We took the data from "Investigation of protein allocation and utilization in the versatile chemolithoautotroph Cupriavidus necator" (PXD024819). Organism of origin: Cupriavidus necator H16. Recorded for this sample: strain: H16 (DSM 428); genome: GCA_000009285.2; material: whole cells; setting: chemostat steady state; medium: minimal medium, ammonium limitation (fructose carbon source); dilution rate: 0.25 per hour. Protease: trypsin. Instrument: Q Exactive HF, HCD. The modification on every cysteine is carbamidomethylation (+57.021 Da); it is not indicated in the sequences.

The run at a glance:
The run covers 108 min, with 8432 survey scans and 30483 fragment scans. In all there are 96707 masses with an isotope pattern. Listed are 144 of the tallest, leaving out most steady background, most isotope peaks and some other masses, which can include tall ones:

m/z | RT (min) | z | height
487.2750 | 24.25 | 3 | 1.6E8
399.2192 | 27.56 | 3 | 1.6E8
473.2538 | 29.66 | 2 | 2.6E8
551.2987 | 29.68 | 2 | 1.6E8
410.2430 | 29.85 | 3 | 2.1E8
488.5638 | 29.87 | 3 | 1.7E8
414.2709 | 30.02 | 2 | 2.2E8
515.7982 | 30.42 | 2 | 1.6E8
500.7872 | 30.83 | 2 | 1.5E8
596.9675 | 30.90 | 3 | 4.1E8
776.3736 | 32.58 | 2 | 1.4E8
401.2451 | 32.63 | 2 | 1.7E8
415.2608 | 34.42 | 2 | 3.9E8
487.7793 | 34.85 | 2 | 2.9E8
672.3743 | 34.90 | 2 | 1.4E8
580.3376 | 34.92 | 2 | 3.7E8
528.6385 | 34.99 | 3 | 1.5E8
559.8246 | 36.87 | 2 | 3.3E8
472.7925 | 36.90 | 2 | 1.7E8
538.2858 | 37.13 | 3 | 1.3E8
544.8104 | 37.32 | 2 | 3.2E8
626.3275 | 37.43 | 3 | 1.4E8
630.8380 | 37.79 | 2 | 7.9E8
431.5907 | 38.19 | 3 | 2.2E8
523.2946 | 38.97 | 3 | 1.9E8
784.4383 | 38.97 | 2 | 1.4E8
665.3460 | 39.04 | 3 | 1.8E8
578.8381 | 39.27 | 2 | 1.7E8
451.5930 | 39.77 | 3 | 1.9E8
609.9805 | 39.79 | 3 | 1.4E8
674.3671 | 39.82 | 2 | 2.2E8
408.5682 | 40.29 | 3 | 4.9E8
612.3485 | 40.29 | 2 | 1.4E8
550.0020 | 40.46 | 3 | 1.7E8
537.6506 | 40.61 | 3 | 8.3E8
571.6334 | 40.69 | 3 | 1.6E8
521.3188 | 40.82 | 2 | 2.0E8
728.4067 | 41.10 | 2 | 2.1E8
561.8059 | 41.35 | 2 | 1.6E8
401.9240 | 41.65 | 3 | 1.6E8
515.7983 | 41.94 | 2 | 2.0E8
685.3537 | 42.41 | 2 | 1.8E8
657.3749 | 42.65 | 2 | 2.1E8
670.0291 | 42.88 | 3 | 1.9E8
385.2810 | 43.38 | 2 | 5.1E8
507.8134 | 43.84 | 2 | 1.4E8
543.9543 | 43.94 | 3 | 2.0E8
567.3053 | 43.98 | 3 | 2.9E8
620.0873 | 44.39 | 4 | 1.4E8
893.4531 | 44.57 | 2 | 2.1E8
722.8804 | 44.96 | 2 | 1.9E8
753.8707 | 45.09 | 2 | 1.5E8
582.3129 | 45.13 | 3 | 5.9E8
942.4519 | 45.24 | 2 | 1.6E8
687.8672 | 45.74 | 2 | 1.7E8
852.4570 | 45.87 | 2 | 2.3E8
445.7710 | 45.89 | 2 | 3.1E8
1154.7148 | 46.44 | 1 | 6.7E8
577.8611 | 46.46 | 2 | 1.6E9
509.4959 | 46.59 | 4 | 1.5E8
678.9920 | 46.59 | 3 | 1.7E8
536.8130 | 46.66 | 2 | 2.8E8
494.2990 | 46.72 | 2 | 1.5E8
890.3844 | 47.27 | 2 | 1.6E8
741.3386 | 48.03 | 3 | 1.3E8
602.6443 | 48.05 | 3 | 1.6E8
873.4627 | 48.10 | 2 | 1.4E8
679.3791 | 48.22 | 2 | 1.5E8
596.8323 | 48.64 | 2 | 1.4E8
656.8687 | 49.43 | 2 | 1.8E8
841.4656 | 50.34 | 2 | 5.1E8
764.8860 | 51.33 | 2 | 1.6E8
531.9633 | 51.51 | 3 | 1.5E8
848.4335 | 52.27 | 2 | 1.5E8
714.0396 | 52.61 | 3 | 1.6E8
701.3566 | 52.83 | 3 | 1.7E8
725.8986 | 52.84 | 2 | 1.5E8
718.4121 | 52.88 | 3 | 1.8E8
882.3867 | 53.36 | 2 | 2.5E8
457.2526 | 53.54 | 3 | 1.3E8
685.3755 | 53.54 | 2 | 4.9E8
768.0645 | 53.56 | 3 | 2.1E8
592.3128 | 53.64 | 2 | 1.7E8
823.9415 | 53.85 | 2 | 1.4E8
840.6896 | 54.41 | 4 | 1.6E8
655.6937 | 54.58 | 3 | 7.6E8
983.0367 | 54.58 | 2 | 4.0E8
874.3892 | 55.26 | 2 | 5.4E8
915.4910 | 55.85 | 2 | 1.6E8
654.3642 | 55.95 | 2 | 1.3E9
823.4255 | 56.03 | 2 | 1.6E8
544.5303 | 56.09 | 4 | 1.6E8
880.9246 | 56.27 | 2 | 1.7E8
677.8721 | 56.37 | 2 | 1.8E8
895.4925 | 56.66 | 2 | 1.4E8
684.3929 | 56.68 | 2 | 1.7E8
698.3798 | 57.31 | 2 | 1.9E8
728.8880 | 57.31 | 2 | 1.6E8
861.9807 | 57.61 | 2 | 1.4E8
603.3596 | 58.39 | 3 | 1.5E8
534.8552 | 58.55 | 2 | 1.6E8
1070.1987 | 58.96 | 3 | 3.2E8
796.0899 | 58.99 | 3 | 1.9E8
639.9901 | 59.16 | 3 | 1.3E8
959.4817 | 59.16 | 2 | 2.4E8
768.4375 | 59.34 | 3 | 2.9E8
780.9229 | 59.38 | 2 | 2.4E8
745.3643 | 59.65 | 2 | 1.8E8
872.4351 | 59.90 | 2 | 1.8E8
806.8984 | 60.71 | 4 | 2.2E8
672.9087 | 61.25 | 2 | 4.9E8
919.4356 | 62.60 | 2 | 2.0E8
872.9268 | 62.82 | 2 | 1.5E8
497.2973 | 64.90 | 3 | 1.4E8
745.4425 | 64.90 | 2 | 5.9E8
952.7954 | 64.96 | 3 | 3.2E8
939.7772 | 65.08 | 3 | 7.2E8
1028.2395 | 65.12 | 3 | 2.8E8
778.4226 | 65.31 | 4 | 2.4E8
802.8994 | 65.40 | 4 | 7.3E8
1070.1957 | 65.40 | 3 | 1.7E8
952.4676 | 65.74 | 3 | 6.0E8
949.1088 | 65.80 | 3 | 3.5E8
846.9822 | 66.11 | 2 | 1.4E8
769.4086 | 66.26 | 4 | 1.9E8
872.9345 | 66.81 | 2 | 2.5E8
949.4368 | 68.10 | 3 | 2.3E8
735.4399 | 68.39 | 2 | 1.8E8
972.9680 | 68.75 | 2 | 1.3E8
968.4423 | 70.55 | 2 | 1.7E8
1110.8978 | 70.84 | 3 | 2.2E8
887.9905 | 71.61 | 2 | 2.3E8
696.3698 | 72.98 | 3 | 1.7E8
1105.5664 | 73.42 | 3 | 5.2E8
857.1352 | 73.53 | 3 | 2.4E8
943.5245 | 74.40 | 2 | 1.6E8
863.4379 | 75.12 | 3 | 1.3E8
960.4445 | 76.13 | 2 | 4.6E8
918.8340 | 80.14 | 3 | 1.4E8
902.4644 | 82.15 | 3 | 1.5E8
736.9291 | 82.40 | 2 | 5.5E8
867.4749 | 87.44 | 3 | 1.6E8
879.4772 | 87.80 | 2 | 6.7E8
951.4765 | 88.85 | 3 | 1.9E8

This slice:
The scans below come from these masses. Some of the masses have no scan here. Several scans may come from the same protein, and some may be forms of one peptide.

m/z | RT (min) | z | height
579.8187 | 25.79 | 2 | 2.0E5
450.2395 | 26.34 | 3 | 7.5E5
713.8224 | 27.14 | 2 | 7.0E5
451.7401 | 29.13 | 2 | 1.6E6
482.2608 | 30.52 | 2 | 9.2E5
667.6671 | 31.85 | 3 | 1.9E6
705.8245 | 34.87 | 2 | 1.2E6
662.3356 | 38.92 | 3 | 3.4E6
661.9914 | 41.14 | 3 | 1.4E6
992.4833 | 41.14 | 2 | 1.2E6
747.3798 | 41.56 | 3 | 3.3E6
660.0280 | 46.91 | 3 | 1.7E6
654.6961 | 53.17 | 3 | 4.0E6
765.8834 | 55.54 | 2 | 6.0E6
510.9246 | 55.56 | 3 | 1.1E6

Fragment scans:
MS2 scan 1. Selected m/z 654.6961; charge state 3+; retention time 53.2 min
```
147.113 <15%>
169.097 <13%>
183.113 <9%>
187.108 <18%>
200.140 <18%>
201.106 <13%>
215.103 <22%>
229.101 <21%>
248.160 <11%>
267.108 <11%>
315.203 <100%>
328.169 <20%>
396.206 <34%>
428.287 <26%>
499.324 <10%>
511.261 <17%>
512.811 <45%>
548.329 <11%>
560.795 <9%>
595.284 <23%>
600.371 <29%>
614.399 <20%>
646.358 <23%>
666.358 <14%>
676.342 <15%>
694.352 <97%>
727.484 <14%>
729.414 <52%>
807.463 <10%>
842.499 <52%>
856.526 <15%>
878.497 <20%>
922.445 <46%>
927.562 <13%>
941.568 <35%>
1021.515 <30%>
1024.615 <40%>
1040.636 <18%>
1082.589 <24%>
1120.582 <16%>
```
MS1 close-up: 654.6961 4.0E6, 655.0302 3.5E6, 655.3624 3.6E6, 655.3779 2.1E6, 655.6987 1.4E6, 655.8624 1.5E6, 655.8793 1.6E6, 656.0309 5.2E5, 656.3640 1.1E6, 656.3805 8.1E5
Best candidate: EHLSAGVPMVVLETALPAK (confidence 99%)
Protein: Threonine synthase (thrC, Q0K9F9)
Matched peaks: 147.113: y1, 315.203: y3, 428.287: y4, 499.324: y5, 600.371: y6, 729.414: y7, 842.499: y8, 941.568: y9, 1040.636: y10, 267.108: b2, 595.284: b6, 694.352: b7, 396.206: b8^2+, 922.445: b9, 1021.515: b10, 511.261: b10^2+, 1120.582: b11, 560.795: b11^2+, 200.140: y2-H2O, 676.342: b7-H2O, 666.358: a7, 169.097: PA internal, 201.106: PM-CO internal, 229.101: PM internal, 328.169: VPM internal

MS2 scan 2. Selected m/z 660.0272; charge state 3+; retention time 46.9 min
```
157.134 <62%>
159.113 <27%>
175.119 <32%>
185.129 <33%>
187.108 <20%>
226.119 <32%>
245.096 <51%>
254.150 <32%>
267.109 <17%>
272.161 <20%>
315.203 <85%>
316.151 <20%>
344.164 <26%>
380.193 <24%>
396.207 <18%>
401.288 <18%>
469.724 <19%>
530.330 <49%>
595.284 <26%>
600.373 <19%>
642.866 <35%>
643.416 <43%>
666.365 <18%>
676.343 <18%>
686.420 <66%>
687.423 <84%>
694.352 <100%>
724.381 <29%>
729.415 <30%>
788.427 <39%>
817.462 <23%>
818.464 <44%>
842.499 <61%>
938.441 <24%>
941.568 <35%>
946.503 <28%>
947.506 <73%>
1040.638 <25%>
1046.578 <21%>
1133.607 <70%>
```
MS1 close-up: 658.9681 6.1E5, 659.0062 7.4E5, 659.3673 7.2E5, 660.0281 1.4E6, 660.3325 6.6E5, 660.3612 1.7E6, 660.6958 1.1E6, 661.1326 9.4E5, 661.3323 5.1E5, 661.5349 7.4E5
Against scan 1, this peptide measures about 15.99 Da heavier. Recurring here: scan 1's b7, b8^2+, y3, y6, y7, y8, y9 and y10. Moved by the same mass: that scan's b9 to 938.441.
Best candidate: EHLSAGVPM[+15.9949]VVLETALPAK (confidence 99%)
Protein: Threonine synthase (thrC, Q0K9F9)
Matched peaks: 315.203: y3, 600.373: y6, 729.415: y7, 842.499: y8, 941.568: y9, 1040.638: y10, 642.866: y12^2+, 267.109: b2, 380.193: b3, 595.284: b6, 694.352: b7, 396.207: b8^2+, 938.441: b9, 469.724: b9^2+, 676.343: b7-H2O, 254.150: GVP internal, 344.164: VPM[+15.9949] internal
Probably mixed in: AISVEMPTTLVR, charge 2, m/z 658.87; its peaks: 175.119: y1, 185.129: b2, 272.161: b3, 686.420: y6, 817.462: y7, 946.503: y8

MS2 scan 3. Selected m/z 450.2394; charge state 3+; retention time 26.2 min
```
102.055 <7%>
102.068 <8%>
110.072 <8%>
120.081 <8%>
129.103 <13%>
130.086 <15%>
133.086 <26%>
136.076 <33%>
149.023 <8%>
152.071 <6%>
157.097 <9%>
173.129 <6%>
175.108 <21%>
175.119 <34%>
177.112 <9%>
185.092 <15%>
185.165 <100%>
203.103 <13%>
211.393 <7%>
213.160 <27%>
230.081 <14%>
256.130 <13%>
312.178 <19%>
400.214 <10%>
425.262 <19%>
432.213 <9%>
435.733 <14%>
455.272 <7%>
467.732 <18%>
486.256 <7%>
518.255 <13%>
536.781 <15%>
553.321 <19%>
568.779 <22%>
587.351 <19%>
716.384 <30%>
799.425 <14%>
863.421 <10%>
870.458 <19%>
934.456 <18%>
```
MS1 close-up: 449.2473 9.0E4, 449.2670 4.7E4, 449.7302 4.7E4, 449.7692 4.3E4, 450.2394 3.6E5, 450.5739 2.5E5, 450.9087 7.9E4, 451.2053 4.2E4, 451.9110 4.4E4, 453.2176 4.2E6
Best candidate: LVTTAM[+15.9949]YQLHR (confidence 99%)
Protein: Beta-ketoadipyl-CoA thiolase (pcaF, Q0K4S3)
Matched peaks: 175.119: y1, 312.178: y2, 425.262: y3, 553.321: y4, 716.384: y5, 863.421: y6, 432.213: y6^2+, 934.456: y7, 467.732: y7^2+, 518.255: y8^2+, 568.779: y9^2+, 213.160: b2, 799.425: y6-CH4SO, 400.214: y6-CH4SO^2+, 870.458: y7-CH4SO, 435.733: y7-CH4SO^2+, 486.256: y8-CH4SO^2+, 536.781: y9-CH4SO^2+, 185.165: a2, 175.108: TT-CO internal, 185.092: TT-H2O internal, 203.103: TT internal, 110.072: Imm-H, 136.076: Imm-Y

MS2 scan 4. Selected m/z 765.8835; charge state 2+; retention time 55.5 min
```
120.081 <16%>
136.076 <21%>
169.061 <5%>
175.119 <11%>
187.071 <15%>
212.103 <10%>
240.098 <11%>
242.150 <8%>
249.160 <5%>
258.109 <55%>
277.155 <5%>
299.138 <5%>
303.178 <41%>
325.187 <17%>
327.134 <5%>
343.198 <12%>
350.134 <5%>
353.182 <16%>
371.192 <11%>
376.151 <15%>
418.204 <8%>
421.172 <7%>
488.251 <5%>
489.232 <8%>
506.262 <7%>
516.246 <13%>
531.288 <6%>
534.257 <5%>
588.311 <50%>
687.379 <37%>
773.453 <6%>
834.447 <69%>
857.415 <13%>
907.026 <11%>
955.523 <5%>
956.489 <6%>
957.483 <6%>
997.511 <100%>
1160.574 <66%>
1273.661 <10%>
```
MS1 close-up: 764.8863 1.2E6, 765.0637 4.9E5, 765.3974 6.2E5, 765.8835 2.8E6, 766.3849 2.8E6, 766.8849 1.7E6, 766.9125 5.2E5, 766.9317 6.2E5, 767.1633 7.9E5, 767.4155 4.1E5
Best candidate: EGALYYFVGIDGAR (confidence 99%)
Protein: 3-hydroxyacyl-[acyl-carrier-protein] dehydratase FabZ (fabZ, Q0KA27)
Matched peaks: 175.119: y1, 303.178: y3, 418.204: y4, 531.288: y5, 588.311: y6, 687.379: y7, 834.447: y8, 997.511: y9, 1160.574: y10, 1273.661: y11, 187.071: b2, 258.109: b3, 371.192: b4, 534.257: b5, 169.061: b2-H2O, 240.098: b3-H2O, 353.182: b4-H2O, 516.246: b5-H2O, 343.198: a4, 506.262: a5, 242.150: GAL internal, 249.160: LY-CO internal, 277.155: LY internal, 299.138: YY-CO internal, 327.134: YY internal, 120.081: Imm-F, 136.076: Imm-Y

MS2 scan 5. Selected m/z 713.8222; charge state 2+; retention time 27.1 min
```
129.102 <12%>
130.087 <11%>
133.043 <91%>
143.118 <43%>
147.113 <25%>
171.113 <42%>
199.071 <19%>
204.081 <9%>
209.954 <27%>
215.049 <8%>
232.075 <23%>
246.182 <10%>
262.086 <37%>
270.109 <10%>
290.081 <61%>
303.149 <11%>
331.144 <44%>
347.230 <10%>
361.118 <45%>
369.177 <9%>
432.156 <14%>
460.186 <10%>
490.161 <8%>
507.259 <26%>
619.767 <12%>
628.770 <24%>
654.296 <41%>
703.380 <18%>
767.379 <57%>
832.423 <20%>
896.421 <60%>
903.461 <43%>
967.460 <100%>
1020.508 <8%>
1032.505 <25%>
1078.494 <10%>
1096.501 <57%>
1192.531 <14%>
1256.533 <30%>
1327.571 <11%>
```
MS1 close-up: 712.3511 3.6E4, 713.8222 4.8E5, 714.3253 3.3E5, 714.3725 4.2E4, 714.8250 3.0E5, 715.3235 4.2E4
Best candidate: VACEAELM[+15.9949]CTVK (confidence 99%)
Protein: 3-hydroxyacyl-[acyl-carrier-protein] dehydratase FabZ (fabZ, Q0KA27)
Matched peaks: 147.113: y1, 246.182: y2, 347.230: y3, 507.259: y4, 654.296: y5, 767.379: y6, 896.421: y7, 967.460: y8, 1096.501: y9, 1256.533: y10, 628.770: y10^2+, 1327.571: y11, 171.113: b2, 331.144: b3, 460.186: b4, 129.102: y1-H2O, 130.087: y1-NH3, 703.380: y6-CH4SO, 832.423: y7-CH4SO, 903.461: y8-CH4SO, 1032.505: y9-CH4SO, 1078.494: y9-H2O, 1192.531: y10-CH4SO, 619.767: y10-H2O^2+, 143.118: a2, 303.149: a3, 204.081: AC-CO internal, 232.075: AC internal, 262.086: CT internal, 290.081: CE internal, 361.118: ACE internal, 432.156: ACEA internal, 490.161: CEAE internal, 133.043: Imm-C(cam)

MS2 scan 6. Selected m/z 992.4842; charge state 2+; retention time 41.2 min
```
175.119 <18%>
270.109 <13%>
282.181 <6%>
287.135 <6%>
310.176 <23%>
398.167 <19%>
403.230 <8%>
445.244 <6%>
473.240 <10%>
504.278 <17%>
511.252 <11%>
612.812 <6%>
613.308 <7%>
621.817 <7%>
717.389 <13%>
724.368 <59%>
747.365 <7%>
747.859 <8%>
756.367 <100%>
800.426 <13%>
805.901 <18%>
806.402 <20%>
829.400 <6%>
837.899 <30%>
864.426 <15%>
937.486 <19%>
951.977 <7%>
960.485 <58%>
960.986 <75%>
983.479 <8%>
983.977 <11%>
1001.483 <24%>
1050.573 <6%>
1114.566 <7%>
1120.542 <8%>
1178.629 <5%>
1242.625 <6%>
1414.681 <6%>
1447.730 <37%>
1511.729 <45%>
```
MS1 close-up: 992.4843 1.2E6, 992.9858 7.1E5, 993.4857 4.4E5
Best candidate: [-17.0265]-QVVYPGDQLHM[+15.9949]NVTVER (confidence 99%)
Protein: 3-hydroxyacyl-[acyl-carrier-protein] dehydratase FabZ (fabZ, Q0KA27)
Matched peaks: 175.119: y1, 403.230: y3, 504.278: y4, 717.389: y6, 864.426: y7, 1001.483: y8, 1114.566: y9, 1242.625: y10, 621.817: y10^2+, 1414.681: y12, 1511.729: y13, 756.367: y13^2+, 837.899: y14^2+, 310.176: b3, 473.240: b4, 983.479: b9, 1120.542: b10, 287.135: y2-NH3, 800.426: y7-CH4SO, 937.486: y8-CH4SO, 1050.573: y9-CH4SO, 1178.629: y10-CH4SO, 612.812: y10-H2O^2+, 613.308: y10-NH3^2+, 1447.730: y13-CH4SO, 724.368: y13-CH4SO^2+, 747.365: y13-H2O^2+, 747.859: y13-NH3^2+, 805.901: y14-CH4SO^2+, 282.181: a3, 445.244: a4, 960.485: parent-CH4SO^2+, 983.977: parent-NH3^2+, 270.109: PGD internal, 398.167: PGDQ internal, 511.252: PGDQL internal, 806.402: y14-CH4SO^2+ isotope, 960.986: parent-CH4SO^2+ isotope

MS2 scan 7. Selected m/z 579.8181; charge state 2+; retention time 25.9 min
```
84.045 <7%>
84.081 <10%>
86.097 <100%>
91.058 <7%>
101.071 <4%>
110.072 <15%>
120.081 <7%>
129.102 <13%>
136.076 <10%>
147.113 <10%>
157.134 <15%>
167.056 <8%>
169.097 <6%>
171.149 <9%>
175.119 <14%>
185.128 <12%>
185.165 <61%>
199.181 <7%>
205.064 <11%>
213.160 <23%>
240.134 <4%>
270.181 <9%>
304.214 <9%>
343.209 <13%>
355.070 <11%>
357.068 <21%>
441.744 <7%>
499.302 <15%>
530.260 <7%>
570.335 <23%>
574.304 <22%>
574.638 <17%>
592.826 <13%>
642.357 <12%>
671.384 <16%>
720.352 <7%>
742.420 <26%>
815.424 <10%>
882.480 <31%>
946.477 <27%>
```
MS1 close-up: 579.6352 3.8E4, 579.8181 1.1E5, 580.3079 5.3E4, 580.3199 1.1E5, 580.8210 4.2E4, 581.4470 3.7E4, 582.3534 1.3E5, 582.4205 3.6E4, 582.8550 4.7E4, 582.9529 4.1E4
Best candidate: IVGM[+15.9949]ATAGVAPR (confidence 99%)
Protein: Beta-ketoadipyl-CoA thiolase (pcaF, Q0K4S3)
Matched peaks: 175.119: y1, 343.209: y3, 499.302: y5, 570.335: y6, 671.384: y7, 742.420: y8, 946.477: y10, 213.160: b2, 270.181: b3, 882.480: y10-CH4SO, 185.165: a2, 169.097: AP internal, 205.064: GM[+15.9949] internal, 86.097: Imm-L/I

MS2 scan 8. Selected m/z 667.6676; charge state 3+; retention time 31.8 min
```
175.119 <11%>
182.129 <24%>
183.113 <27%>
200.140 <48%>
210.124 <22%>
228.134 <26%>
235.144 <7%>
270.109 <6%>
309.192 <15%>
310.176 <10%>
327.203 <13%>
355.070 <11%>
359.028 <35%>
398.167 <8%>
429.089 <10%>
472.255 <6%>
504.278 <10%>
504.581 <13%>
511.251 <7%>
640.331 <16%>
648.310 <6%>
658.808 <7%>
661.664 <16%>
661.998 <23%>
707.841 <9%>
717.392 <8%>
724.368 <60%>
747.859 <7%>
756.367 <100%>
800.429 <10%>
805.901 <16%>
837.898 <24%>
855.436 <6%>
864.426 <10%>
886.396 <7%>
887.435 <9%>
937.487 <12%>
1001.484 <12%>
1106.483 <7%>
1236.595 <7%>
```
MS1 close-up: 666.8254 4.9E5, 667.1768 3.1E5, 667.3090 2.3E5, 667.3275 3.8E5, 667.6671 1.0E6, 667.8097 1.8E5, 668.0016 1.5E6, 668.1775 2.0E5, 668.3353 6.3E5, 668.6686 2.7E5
Compared with scan 6, the neutral mass is about 17.03 Da heavier. The peaks in common include scan 6's y1, y4, y6, y7, y8, y13^2+ and y14^2+. Moved by the same mass: that scan's b3 to 327.203.
Best candidate: QVVYPGDQLHM[+15.9949]NVTVER (confidence 99%)
Protein: 3-hydroxyacyl-[acyl-carrier-protein] dehydratase FabZ (fabZ, Q0KA27)
Matched peaks: 175.119: y1, 504.278: y4, 717.392: y6, 864.426: y7, 1001.484: y8, 707.841: y12^2+, 756.367: y13^2+, 837.898: y14^2+, 228.134: b2, 327.203: b3, 800.429: y7-CH4SO, 937.487: y8-CH4SO, 724.368: y13-CH4SO^2+, 747.859: y13-NH3^2+, 805.901: y14-CH4SO^2+, 210.124: b2-H2O, 309.192: b3-H2O, 310.176: b3-NH3, 472.255: b4-H2O, 200.140: a2, 661.664: parent-H2O^3+, 661.998: parent-NH3^3+, 270.109: PGD internal, 398.167: PGDQ internal, 511.251: PGDQL internal, 648.310: PGDQLH internal

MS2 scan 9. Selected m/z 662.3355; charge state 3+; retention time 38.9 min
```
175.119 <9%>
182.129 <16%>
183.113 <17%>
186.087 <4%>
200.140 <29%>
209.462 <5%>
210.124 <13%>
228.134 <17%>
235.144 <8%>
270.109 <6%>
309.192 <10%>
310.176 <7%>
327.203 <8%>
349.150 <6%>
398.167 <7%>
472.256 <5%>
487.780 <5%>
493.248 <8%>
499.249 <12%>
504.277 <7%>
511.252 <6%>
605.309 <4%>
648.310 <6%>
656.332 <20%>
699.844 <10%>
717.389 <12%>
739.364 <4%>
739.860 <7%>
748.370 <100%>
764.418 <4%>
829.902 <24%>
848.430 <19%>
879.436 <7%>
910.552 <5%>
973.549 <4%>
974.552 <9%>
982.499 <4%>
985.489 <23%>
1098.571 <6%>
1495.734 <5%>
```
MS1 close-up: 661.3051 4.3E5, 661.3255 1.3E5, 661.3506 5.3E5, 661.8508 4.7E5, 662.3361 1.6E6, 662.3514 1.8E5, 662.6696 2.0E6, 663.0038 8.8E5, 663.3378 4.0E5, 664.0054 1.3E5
Against scan 8, the neutral mass is about 16.00 Da lighter. Shared peaks include scan 8's b2, b3, y1, y4 and y6. Shifted by that mass, divided by the ion's charge: scan 8's y7 to 848.430, y8 to 985.489, y12^2+ to 699.844, y13^2+ to 748.370, y14^2+ to 829.902.
Best candidate: QVVYPGDQLHMNVTVER (confidence 99%)
Protein: 3-hydroxyacyl-[acyl-carrier-protein] dehydratase FabZ (fabZ, Q0KA27)
Matched peaks: 175.119: y1, 504.277: y4, 717.389: y6, 848.430: y7, 985.489: y8, 493.248: y8^2+, 1098.571: y9, 699.844: y12^2+, 1495.734: y13, 748.370: y13^2+, 829.902: y14^2+, 879.436: y15^2+, 228.134: b2, 327.203: b3, 605.309: y10-NH3^2+, 739.364: y13-H2O^2+, 739.860: y13-NH3^2+, 210.124: b2-H2O, 309.192: b3-H2O, 310.176: b3-NH3, 472.256: b4-H2O, 982.499: b9-H2O, 200.140: a2, 656.332: parent-H2O^3+, 270.109: PGD internal, 398.167: PGDQ internal, 511.252: PGDQL internal, 648.310: PGDQLH internal

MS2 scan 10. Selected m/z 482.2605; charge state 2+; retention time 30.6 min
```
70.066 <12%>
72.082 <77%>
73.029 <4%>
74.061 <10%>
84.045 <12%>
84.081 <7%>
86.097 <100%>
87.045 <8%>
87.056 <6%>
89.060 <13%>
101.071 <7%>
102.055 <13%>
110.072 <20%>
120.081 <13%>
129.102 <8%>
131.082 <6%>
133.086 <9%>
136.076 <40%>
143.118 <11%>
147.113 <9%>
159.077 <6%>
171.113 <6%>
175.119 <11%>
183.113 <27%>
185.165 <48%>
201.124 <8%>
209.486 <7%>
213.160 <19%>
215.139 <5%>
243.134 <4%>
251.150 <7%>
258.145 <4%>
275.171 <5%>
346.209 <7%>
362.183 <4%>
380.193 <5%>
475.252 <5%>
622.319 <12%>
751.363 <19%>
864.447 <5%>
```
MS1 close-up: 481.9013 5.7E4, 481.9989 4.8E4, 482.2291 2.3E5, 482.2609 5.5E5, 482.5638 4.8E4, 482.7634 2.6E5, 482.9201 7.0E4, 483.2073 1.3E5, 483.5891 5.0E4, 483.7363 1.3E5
Best candidate: VLEFEAQK (confidence 99%)
Protein: 3-hydroxyacyl-[acyl-carrier-protein] dehydratase FabZ (fabZ, Q0KA27)
Matched peaks: 147.113: y1, 275.171: y2, 346.209: y3, 475.252: y4, 622.319: y5, 751.363: y6, 864.447: y7, 213.160: b2, 129.102: y1-H2O, 258.145: y2-NH3, 185.165: a2, 215.139: LE-CO internal, 243.134: LE internal, 72.082: Imm-V, 84.045: Imm-E-H2O, 84.081: Imm-K-NH3, 86.097: Imm-L/I, 101.071: Imm-Q, 102.055: Imm-E, 120.081: Imm-F

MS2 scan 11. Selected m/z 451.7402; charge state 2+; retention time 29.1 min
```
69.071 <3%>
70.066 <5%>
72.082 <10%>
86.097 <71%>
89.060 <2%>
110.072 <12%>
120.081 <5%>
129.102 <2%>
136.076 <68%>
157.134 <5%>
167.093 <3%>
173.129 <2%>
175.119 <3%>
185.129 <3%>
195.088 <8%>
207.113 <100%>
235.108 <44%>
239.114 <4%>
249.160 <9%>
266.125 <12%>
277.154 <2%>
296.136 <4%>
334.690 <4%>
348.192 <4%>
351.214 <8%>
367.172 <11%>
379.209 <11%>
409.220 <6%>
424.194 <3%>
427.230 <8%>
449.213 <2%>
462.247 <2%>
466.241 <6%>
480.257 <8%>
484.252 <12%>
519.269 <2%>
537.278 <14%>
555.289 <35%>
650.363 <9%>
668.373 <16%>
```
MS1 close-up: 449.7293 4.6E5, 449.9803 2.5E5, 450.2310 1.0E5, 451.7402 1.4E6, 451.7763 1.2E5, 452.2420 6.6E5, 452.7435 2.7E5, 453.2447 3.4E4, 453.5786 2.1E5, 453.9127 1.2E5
Best candidate: AYIAGHTGL (confidence 99%)
Protein: Threonine synthase (thrC, Q0K9F9)
Matched peaks: 427.230: y4, 484.252: y5, 555.289: y6, 668.373: y7, 334.690: y7^2+, 235.108: b2, 348.192: b3, 409.220: y4-H2O, 466.241: y5-H2O, 537.278: y6-H2O, 650.363: y7-H2O, 207.113: a2, 157.134: IA-CO internal, 167.093: GH-CO internal, 185.129: IA internal, 195.088: GH internal, 239.114: HT internal, 249.160: YI-CO internal, 266.125: AGH internal, 277.154: YI internal, 296.136: GHT internal, 367.172: AGHT internal, 379.209: IAGH internal, 86.097: Imm-L/I, 110.072: Imm-H, 136.076: Imm-Y

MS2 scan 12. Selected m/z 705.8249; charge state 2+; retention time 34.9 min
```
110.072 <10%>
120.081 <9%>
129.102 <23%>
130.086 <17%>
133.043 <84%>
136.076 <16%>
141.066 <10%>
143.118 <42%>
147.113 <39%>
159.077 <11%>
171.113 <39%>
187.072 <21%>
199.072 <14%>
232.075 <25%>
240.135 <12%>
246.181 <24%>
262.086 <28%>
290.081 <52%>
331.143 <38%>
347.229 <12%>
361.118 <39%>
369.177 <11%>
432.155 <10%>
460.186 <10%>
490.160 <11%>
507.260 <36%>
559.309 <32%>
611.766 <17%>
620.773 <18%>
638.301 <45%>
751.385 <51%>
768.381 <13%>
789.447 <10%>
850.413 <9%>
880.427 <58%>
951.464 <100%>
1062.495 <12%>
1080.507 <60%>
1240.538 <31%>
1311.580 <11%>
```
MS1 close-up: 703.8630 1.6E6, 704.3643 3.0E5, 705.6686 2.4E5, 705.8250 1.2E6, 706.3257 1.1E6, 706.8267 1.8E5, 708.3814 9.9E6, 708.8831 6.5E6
Against scan 5, this peptide measures about 15.99 Da lighter. Shared peaks include scan 5's b2, b3, b4, y1, y2, y3 and y4. Shifted by that mass: that scan's y5 to 638.301, y6 to 751.385, y7 to 880.427, y8 to 951.464, y9 to 1080.507.
Best candidate: VACEAELMCTVK (confidence 99%)
Protein: 3-hydroxyacyl-[acyl-carrier-protein] dehydratase FabZ (fabZ, Q0KA27)
Matched peaks: 147.113: y1, 246.181: y2, 347.229: y3, 507.260: y4, 638.301: y5, 751.385: y6, 880.427: y7, 951.464: y8, 1080.507: y9, 1240.538: y10, 620.773: y10^2+, 1311.580: y11, 171.113: b2, 331.143: b3, 460.186: b4, 129.102: y1-H2O, 130.086: y1-NH3, 1062.495: y9-H2O, 611.766: y10-H2O^2+, 143.118: a2, 232.075: AC internal, 262.086: CT internal, 290.081: CE internal, 361.118: ACE internal, 432.155: ACEA internal, 490.160: CEAE internal, 133.043: Imm-C(cam)

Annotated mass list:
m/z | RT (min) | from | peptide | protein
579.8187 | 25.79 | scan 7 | IVGM[+15.9949]ATAGVAPR | pcaF
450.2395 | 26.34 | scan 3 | LVTTAM[+15.9949]YQLHR | pcaF
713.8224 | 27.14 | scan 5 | VACEAELM[+15.9949]CTVK | fabZ
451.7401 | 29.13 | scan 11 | AYIAGHTGL | thrC
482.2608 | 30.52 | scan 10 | VLEFEAQK | fabZ
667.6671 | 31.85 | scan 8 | QVVYPGDQLHM[+15.9949]NVTVER | fabZ
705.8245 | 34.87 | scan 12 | VACEAELMCTVK | fabZ
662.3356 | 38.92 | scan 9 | QVVYPGDQLHMNVTVER | fabZ
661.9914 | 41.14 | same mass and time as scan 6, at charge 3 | [-17.0265]-QVVYPGDQLHM[+15.9949]NVTVER | fabZ
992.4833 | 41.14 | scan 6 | [-17.0265]-QVVYPGDQLHM[+15.9949]NVTVER | fabZ
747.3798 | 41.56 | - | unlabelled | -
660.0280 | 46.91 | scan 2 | EHLSAGVPM[+15.9949]VVLETALPAK | thrC
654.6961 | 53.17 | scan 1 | EHLSAGVPMVVLETALPAK | thrC
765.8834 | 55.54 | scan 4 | EGALYYFVGIDGAR | fabZ
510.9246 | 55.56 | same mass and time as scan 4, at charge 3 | EGALYYFVGIDGAR | fabZ

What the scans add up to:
- Scans 1, 2 and 11: 2 peptides of Threonine synthase (thrC, Q0K9F9). These scans cover residues 414-432 and 473-481 of its 481 residues.
- Scans 3 and 7: 2 peptides of Beta-ketoadipyl-CoA thiolase (pcaF, Q0K4S3). These scans cover residues 281-292 and 365-375 of its 400 residues.
- Scans 4, 5, 6, 8, 9, 10 and 12: 4 peptides of 3-hydroxyacyl-[acyl-carrier-protein] dehydratase FabZ (fabZ, Q0KA27). These scans cover residues 27-34, 85-98, 101-117 and 135-146 of its 149 residues.